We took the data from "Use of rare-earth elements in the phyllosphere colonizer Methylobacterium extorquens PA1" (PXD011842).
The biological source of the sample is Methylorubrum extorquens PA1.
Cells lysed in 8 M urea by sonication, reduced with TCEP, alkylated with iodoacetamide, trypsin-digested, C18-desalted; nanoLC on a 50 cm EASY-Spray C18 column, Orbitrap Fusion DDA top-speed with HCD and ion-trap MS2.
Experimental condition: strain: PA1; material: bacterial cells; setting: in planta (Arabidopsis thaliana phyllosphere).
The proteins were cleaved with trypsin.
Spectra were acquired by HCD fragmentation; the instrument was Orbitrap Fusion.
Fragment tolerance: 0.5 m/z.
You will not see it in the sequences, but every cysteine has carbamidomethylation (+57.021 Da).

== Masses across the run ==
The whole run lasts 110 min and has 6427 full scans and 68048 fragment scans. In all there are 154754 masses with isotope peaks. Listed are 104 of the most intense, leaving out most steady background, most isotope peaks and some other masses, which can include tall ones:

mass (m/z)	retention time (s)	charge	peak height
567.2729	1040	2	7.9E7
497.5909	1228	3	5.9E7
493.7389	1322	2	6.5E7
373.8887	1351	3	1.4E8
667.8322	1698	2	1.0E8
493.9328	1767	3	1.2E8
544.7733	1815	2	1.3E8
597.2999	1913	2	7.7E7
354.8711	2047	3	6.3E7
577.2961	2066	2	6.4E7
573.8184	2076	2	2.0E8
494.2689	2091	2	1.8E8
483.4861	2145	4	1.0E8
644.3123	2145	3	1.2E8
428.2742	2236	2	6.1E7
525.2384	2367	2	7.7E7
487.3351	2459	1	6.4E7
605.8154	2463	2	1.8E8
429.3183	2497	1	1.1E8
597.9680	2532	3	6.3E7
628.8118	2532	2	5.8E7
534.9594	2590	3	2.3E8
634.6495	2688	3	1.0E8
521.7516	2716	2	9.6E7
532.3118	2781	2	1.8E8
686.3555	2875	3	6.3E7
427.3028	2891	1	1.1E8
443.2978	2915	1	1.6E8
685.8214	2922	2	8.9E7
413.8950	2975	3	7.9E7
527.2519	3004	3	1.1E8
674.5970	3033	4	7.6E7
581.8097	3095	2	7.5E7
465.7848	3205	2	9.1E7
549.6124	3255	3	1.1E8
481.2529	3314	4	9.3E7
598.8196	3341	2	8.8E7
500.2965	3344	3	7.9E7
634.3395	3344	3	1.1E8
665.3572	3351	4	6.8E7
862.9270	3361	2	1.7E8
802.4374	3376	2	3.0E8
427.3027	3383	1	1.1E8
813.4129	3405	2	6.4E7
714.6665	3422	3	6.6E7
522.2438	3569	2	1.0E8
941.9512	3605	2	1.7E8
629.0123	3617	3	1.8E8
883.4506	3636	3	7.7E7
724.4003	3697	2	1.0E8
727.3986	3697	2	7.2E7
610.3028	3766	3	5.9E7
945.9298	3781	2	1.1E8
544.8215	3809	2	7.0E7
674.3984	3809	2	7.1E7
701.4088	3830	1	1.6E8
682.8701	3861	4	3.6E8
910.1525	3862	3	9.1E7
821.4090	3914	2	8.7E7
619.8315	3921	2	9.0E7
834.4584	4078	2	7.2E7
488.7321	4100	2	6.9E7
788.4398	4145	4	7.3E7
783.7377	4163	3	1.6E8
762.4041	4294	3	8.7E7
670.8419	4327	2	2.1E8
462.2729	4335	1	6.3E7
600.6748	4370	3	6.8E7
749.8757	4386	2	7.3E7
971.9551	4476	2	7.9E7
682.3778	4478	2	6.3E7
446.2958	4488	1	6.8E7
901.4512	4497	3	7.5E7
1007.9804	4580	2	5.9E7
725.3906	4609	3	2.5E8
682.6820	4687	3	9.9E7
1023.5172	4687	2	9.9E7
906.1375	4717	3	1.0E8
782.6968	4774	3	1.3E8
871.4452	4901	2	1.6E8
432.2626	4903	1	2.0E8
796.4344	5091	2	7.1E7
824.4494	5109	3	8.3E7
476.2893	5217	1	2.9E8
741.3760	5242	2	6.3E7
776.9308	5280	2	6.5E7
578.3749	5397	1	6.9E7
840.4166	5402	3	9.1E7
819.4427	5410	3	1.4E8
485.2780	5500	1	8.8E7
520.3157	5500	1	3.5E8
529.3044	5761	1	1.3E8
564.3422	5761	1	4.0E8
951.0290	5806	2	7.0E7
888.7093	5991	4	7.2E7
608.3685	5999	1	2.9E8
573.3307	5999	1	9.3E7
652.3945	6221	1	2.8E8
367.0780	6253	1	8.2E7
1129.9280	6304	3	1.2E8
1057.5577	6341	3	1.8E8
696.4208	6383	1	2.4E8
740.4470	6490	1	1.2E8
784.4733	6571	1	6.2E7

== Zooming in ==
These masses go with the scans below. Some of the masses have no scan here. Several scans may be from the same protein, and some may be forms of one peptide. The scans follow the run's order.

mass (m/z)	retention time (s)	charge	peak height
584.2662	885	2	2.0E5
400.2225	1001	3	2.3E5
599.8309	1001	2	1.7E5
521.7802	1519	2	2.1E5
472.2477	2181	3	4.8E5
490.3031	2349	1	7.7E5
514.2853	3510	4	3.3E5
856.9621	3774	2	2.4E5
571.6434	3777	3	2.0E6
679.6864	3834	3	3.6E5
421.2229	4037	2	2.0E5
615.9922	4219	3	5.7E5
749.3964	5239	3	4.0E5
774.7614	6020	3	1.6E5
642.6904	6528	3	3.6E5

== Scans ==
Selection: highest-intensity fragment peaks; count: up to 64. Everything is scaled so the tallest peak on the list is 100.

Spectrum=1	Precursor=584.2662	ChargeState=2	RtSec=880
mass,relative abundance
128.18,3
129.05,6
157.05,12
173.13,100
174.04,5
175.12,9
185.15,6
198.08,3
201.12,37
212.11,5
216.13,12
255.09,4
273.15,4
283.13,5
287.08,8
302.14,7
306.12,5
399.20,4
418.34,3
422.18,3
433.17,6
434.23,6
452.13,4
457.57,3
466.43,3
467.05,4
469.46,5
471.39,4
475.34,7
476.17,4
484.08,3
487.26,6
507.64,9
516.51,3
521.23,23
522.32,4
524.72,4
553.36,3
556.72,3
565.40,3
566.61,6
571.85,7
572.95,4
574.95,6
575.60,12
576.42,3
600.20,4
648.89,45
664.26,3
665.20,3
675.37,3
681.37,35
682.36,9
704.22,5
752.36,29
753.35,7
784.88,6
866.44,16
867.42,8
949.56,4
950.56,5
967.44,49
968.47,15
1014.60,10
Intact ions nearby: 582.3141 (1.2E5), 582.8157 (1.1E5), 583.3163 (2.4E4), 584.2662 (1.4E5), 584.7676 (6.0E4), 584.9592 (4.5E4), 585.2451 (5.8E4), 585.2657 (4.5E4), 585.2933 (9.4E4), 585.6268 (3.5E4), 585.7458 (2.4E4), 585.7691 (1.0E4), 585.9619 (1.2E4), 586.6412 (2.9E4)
Best hit: TVTNACSQMR 99%
From: Two component transcriptional regulator (mxcE, A0A2N9AJF2, Methylorubrum extorquens)
Ions assigned: y1-H2O (157.05), a2 (173.13), y1 (175.12), b2 (201.12), b3 (302.14), y2 (306.12), b4-NH3 (399.20), y3 (434.23), b5 (487.26), y4 (521.23), y4 M+1 (522.32), prec-H2O^2+ (575.60), y5-NH3 (664.26), y5 (681.37), y5 M+1 (682.36), y6 (752.36), y6 M+1 (753.35), y7 (866.44), y7 M+1 (867.42), y8 (967.44), y8 M+1 (968.47)

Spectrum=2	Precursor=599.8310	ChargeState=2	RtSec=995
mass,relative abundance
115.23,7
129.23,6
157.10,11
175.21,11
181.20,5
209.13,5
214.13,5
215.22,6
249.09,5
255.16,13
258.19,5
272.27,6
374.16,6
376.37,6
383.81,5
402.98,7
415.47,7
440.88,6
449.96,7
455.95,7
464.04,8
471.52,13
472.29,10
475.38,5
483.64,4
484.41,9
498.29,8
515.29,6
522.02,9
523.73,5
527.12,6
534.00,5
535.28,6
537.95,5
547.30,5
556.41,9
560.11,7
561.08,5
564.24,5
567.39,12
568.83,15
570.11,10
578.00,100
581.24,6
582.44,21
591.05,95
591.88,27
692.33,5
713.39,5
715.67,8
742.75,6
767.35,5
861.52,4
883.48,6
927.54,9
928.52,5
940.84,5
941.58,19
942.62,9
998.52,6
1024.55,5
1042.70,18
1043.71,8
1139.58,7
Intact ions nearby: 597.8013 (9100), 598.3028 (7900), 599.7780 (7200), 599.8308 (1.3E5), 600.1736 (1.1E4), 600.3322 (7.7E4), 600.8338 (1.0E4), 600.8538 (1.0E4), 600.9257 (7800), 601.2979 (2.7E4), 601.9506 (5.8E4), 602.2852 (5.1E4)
Best hit: RTPETQLTPR 99%
From: Two component transcriptional regulator (mxcE, A0A2N9AJF2, Methylorubrum extorquens)
Ions assigned: a1 (129.23), y1-H2O (157.10), y1 (175.21), y2-NH3 (255.16), b2 (258.19), y2 (272.27), y8^2+ (471.52), b4 (484.41), y9^2+ (522.02), b5-H2O (567.39), prec-H2O^2+ (591.05), b6 (713.39), y6 (715.67), b8 (927.54), b8 M+1 (928.52), y8 (941.58), y8 M+1 (942.62), y9 (1042.70), y9 M+1 (1043.71)

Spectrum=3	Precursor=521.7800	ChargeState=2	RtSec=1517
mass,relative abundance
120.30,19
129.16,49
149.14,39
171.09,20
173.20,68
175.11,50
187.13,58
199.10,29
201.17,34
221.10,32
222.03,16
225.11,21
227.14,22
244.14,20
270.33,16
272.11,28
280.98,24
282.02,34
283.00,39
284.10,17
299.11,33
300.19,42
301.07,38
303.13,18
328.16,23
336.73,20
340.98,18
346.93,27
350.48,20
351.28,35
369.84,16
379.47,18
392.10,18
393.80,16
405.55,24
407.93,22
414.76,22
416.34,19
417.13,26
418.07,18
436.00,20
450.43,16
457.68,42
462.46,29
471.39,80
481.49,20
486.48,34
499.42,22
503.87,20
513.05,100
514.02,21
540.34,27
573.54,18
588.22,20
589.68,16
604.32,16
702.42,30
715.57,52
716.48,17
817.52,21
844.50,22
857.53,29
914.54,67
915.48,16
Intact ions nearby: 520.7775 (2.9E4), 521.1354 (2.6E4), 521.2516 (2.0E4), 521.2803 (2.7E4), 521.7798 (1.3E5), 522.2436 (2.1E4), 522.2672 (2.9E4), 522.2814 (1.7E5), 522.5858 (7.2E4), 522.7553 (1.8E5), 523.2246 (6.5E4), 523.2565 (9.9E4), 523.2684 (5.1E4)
Against scan 2, the neutral mass is about 156.10 Da lighter. Recurring here: scan 2's y1, y2, y6 and y8^2+. Shifted by that mass: that scan's b4 to 328.16 (b3 here).
Best hit: TPETQLTPR 98%
From: Two component transcriptional regulator (mxcE, A0A2N9AJF2, Methylorubrum extorquens)
Ions assigned: a2 (171.09), y1 (175.11), b2 (199.10), y2 (272.11), a3 (300.19), b3 (328.16), y8^2+ (471.39), y4 (486.48), prec-H2O^2+ (513.05), y6 (715.57), y6 M+1 (716.48), y7 (844.50)

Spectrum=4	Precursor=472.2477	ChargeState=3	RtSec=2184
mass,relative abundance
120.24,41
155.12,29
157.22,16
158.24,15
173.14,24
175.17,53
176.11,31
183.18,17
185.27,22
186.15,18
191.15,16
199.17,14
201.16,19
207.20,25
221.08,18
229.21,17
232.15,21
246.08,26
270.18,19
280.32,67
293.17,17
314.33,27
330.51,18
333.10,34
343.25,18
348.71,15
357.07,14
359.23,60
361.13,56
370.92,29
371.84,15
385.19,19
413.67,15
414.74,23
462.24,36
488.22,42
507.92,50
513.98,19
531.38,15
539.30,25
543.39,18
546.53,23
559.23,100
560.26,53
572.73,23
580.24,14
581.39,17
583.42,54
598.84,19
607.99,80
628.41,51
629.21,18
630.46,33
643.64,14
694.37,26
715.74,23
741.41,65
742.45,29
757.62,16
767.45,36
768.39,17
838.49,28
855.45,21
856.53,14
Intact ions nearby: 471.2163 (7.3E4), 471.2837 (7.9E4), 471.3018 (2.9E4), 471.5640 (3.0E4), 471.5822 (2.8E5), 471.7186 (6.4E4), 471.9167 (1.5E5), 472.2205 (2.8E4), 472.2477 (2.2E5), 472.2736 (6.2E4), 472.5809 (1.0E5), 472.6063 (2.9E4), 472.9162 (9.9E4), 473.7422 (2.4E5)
Best hit: EAAERLDAAELAR 99%
From: Putative protease (TK0001_2476, A0A2N9AP08, Methylorubrum extorquens)
Ions assigned: a2 (173.14), y1 (175.17), b2 or b4^2+ (201.16), y2 (246.08), y5^2+ (280.32), y3 (359.23), y4 (488.22), y9^2+ (507.92), b5-H2O (539.30), y5 (559.23), y10^2+ (572.73), y11^2+ (607.99), y6 (630.46), y12^2+ (643.64)

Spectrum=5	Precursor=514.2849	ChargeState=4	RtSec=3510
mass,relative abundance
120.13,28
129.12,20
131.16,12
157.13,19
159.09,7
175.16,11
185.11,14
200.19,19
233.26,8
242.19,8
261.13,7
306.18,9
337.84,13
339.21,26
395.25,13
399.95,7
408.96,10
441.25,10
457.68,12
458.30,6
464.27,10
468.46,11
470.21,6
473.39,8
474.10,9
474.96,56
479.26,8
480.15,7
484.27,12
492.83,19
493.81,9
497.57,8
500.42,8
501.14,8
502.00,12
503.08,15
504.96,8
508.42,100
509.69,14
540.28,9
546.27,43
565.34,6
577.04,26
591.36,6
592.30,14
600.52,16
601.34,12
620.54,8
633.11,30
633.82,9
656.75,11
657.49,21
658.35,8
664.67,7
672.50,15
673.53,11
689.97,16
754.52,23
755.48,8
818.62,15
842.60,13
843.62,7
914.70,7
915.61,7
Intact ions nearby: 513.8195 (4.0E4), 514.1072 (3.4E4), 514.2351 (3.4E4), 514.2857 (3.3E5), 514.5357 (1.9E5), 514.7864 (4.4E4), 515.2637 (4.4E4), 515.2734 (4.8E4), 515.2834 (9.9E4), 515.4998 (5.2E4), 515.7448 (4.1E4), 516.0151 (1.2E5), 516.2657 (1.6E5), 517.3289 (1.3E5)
Best hit: SAFLKEILHPEDRPVFR 99%
From: Blue-light-activated histidine kinase (TK0001_2423, A0A1P8QRY5, Methylorubrum extorquens)
Ions assigned: imm F (120.13), a2 (131.16), y1-H2O (157.13), b2 (159.09), y1 (175.16), b3 (306.18), y5^2+ (337.84), b7^2+ or y6^2+ (395.25), y8^2+ (508.42), y13^3+ (546.27), y9^2+ (577.04), y10^2+ or b11^2+ (633.82), y11^2+ (689.97), y12^2+ (754.52), y13^2+ (818.62)

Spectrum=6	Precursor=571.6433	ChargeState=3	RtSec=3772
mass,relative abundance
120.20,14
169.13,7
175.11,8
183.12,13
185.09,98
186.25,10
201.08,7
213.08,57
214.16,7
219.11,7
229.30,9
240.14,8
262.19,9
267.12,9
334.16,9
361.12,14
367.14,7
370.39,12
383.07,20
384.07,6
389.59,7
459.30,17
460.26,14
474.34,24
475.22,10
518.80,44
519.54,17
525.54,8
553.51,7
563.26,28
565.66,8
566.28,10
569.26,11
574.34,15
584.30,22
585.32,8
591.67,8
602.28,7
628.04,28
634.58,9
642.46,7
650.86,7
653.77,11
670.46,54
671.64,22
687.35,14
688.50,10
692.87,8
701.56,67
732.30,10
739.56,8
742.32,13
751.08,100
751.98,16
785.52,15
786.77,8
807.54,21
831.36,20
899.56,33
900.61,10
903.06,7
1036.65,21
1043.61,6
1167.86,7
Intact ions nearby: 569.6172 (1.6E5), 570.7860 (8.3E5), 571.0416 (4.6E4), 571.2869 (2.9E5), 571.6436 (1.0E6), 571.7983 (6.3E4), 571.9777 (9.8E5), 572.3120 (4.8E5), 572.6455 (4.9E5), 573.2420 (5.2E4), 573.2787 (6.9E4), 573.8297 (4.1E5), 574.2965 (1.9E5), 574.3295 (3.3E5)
Best hit: VLVFSMHNDPVIVSR 99%
From: Two component transcriptional regulator (mxcE, A0A2N9AJF2, Methylorubrum extorquens)
Ions assigned: imm F (120.20), y1 (175.11), a2 (185.09), b2 (213.08), y2 (262.19), y3 (361.12), b4 (459.30), y4 (474.34), y4 M+1 (475.22), y9^2+ (518.80), prec-H2O^3+ (565.66), y10^2+ (584.30), y11^2+ (628.04), y6 (670.46), y6 M+1 (671.64), y12^2+ (701.56), y13^2+ (751.08), y7 (785.52), y14^2+ (807.54), y8 (899.56), y8 M+1 (900.61), y9 (1036.65), b9 (1043.61)

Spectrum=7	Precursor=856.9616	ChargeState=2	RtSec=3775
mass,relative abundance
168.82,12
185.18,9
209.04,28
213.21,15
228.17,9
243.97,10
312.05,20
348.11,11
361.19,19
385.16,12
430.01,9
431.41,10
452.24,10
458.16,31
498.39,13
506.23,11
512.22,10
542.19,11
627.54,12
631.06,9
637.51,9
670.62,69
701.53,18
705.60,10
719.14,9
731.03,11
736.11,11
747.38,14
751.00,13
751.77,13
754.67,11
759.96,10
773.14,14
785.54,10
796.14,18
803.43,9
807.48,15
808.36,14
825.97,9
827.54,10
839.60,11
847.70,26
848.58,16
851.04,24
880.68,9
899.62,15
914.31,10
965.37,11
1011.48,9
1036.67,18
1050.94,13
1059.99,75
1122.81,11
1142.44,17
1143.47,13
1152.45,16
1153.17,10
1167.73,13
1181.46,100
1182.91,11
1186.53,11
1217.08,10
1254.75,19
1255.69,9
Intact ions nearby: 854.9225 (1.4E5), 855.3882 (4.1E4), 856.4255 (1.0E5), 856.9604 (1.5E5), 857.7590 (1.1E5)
Same neutral mass as scan 6, at another charge and at about the same time. Recurring here: that scan's b2, y3, y6, y7, y8, y9, y12^2+ and y13^2+.
Best hit: VLVFSMHNDPVIVSR 99%
From: Two component transcriptional regulator (mxcE, A0A2N9AJF2, Methylorubrum extorquens)
Ions assigned: a2 (185.18), b2 (213.21), y3 (361.19), a4 (431.41), y6 (670.62), y12^2+ (701.53), y13^2+ (751.00), y7 (785.54), y8 (899.62), y9 (1036.67), y10 (1167.73), y11 (1254.75), y11 M+1 (1255.69)

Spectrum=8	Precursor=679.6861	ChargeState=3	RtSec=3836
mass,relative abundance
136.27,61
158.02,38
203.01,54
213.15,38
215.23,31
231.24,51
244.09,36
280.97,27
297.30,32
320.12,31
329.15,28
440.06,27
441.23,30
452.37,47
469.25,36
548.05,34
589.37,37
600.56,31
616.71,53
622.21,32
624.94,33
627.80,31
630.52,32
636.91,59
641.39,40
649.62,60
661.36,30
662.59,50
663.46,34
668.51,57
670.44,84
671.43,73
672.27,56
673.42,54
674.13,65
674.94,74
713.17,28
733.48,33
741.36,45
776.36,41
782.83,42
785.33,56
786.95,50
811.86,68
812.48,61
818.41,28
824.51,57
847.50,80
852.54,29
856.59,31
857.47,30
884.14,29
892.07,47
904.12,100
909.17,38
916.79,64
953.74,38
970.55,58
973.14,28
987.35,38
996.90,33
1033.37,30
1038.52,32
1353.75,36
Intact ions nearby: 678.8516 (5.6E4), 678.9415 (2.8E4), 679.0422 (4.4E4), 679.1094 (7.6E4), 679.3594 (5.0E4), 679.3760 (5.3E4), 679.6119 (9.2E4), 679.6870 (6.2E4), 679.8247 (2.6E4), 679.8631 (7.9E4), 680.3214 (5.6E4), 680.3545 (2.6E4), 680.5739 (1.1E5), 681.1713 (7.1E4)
Best hit: MVLAAAGAVEHAEIVEAAER 99%
From: Putative protease (TK0001_2476, A0A2N9AP08, Methylorubrum extorquens)
Ions assigned: a2 (203.01), b2 (231.24), y11^2+ (627.80), y14^2+ (741.36), y15^2+ (776.36), y16^2+ (811.86), y17^2+ (847.50), y18^2+ (904.12), y19^2+ (953.74), y9 (987.35)

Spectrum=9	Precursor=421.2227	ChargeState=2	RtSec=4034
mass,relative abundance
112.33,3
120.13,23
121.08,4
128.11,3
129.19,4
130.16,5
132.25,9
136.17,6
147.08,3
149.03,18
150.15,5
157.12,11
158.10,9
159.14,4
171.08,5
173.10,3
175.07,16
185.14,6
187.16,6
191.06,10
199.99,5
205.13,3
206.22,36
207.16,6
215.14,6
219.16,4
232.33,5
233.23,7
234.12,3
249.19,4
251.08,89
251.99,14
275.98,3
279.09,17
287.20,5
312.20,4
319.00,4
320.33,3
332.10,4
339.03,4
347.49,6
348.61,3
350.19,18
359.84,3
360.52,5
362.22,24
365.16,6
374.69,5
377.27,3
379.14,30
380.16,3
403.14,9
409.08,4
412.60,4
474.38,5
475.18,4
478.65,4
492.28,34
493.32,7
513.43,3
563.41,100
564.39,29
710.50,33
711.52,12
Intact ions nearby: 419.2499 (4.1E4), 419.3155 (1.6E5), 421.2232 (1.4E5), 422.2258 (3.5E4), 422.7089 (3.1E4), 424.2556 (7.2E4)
Best hit: MFAIFGR 99%
From: Blue-light-activated histidine kinase (TK0001_2423, A0A1P8QRY5, Methylorubrum extorquens)
Ions assigned: imm F (120.13), y1-H2O (157.12), y1 (175.07), y2-NH3 (215.14), a2 (251.08), b2 (279.09), b3-H2O (332.10), b3 (350.19), y3-NH3 (362.22), y3 (379.14), y3 M+1 (380.16), y4 (492.28), y4 M+1 (493.32), y5 (563.41), y5 M+1 (564.39), y6 (710.50), y6 M+1 (711.52)

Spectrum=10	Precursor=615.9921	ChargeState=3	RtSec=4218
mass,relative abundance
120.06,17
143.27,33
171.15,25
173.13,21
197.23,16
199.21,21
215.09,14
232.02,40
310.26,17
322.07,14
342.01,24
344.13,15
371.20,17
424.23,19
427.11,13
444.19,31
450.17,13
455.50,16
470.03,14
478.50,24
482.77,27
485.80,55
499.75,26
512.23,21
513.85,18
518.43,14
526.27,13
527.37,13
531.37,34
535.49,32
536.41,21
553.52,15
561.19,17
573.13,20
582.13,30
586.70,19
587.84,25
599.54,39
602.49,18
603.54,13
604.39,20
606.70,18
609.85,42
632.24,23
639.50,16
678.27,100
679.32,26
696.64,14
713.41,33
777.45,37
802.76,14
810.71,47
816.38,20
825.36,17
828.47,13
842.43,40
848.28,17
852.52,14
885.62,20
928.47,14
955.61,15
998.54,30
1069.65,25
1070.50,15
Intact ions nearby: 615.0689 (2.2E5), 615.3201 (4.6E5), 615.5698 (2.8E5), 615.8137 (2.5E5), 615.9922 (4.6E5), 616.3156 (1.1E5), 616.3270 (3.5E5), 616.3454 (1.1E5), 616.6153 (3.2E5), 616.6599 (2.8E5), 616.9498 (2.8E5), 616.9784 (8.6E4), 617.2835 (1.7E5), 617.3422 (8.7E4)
Best hit: AAFDRAPVGLAVFSPDGR 99%
From: Blue-light-activated histidine kinase (TK0001_2423, A0A1P8QRY5, Methylorubrum extorquens)
Ions assigned: imm F (120.06), b2 (143.27), y2-NH3 (215.09), y2 (232.02), y4-NH3 (427.11), y4 (444.19), b10^2+ (499.75), y5 (531.37), b11^2+ (535.49), b5 (561.19), b6 (632.24), y6 (678.27), y6 M+1 (679.32), y7 (777.45), b8 (828.47), y8 (848.28), y16^2+ (852.52), b9 (885.62), b10 (998.54), b11 (1069.65), b11 M+1 (1070.50)

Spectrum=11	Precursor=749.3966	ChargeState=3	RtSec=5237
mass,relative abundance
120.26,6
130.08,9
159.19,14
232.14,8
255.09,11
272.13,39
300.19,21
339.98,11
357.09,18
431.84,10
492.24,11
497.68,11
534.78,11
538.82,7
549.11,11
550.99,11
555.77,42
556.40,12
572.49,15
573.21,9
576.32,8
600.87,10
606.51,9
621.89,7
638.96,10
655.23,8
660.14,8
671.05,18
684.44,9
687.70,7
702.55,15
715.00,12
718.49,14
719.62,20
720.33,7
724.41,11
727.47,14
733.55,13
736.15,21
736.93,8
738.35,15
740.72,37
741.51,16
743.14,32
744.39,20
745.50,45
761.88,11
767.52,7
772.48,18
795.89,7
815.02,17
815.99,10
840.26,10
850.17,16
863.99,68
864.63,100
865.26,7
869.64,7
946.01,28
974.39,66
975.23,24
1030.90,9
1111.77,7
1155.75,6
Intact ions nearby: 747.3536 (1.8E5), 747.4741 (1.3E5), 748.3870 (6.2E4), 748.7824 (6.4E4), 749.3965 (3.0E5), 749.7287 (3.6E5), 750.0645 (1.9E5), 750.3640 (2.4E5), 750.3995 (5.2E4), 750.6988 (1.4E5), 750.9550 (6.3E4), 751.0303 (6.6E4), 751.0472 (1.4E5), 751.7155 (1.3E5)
Best hit: WLGYPSGFLDGRPIDQVIGR 99%
From: Blue-light-activated histidine kinase (TK0001_2423, A0A1P8QRY5, Methylorubrum extorquens)
Ions assigned: imm F (120.26), imm W (159.19), y2 (232.14), a2 (272.13), b2 (300.19), b3 (357.09), a4 (492.24), y10^2+ (555.77), y5 (572.49), y16^3+ (576.32), y19^3+ (687.70), b13-H2O^2+ (715.00), y16^2+ (863.99), y18^2+ (974.39), y19^2+ (1030.90)

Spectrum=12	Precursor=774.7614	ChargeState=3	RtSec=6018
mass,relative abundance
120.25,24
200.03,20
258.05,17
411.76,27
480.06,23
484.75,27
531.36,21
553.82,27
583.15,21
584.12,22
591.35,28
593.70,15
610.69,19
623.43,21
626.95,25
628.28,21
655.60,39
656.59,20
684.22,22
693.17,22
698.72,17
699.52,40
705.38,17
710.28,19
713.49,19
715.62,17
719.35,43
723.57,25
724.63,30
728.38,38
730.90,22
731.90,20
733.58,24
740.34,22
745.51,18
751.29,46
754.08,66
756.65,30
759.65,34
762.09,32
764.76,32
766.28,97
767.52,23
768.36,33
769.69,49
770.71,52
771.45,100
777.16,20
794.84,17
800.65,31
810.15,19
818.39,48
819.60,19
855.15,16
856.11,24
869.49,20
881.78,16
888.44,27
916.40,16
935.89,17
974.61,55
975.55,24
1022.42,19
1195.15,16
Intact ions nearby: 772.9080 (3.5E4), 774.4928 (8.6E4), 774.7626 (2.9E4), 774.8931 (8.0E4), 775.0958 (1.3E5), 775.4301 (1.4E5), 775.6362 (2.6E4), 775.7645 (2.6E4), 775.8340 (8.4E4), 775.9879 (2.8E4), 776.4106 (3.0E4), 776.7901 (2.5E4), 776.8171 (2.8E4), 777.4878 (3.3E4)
Best hit: GEALLAADGAPIGIVGVVQDVTTR 90%
From: Blue-light-activated histidine kinase (TK0001_2423, A0A1P8QRY5, Methylorubrum extorquens)
Ions assigned: b3 (258.05), b12-H2O^2+ (531.36), y5 (591.35), y6 (719.35), y7 (818.39), b10 (869.49), y9 (974.61), y9 M+1 (975.55)

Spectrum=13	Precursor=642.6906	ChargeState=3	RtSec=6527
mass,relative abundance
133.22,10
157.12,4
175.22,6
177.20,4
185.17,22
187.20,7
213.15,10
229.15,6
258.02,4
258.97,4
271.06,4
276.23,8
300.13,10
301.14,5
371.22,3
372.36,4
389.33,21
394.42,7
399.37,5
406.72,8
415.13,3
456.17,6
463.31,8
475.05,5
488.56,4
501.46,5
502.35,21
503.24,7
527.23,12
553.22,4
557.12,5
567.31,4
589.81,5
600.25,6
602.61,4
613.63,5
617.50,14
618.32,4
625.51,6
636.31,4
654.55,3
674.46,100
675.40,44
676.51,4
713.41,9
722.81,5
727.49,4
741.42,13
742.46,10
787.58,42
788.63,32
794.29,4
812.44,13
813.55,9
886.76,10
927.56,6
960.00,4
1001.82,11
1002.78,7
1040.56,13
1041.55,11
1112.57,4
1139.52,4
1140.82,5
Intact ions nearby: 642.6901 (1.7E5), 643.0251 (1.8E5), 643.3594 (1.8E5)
Best hit: VLGEDAGVALDVLGDILTR 99%
From: Putative protease (TK0001_2476, A0A2N9AP08, Methylorubrum extorquens)
Ions assigned: y1 (175.22), a2 (185.17), b2 (213.15), y2 (276.23), y3-NH3 (372.36), y3 (389.33), y7^2+ (394.42), b4 (399.37), b9^2+ (406.72), b10^2+ (463.31), y9^2+ (501.46), y4 (502.35), y4 M+1 (503.24), b6-H2O (567.31), y5 (617.50), y5 M+1 (618.32), y6 (674.46), y6 M+1 (675.40), b8 (741.42), y7 (787.58), b9 (812.44), y8 (886.76), y9 (1001.82), y9 M+1 (1002.78), b11 (1040.56), b12 (1139.52)

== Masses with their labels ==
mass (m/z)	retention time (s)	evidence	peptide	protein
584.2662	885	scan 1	TVTNACSQMR	mxcE
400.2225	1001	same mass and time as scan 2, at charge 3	RTPETQLTPR	mxcE
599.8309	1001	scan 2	RTPETQLTPR	mxcE
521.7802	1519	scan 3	TPETQLTPR	mxcE
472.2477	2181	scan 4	EAAERLDAAELAR	Putative protease (A0A2N9AP08)
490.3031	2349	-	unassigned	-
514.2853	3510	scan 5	SAFLKEILHPEDRPVFR	Blue-light-activated histidine kinase (A0A1P8QRY5)
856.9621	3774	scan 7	VLVFSMHNDPVIVSR	mxcE
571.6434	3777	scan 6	VLVFSMHNDPVIVSR	mxcE
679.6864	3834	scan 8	MVLAAAGAVEHAEIVEAAER	Putative protease (A0A2N9AP08)
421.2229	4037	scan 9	MFAIFGR	Blue-light-activated histidine kinase (A0A1P8QRY5)
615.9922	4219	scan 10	AAFDRAPVGLAVFSPDGR	Blue-light-activated histidine kinase (A0A1P8QRY5)
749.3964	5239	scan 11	WLGYPSGFLDGRPIDQVIGR	Blue-light-activated histidine kinase (A0A1P8QRY5)
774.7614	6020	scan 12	GEALLAADGAPIGIVGVVQDVTTR	Blue-light-activated histidine kinase (A0A1P8QRY5)
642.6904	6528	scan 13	VLGEDAGVALDVLGDILTR	Putative protease (A0A2N9AP08)

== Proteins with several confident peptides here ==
- Scans 1, 2, 3, 6 and 7: 4 peptides of Two component transcriptional regulator (mxcE, A0A2N9AJF2, Methylorubrum extorquens). These scans cover residues 97-111, 161-170 and 197-206 of its 229 residues.
- Scans 4, 8 and 13: 3 peptides of Putative protease (TK0001_2476, A0A2N9AP08, Methylorubrum extorquens). These scans cover residues 102-120, 196-215 and 332-344 of its 431 residues.
- Scans 5, 9, 10, 11 and 12: 5 peptides of Blue-light-activated histidine kinase (TK0001_2423, A0A1P8QRY5, Methylorubrum extorquens). These scans cover residues 21-38, 50-69, 217-240, 282-288 and 298-314 of its 583 residues.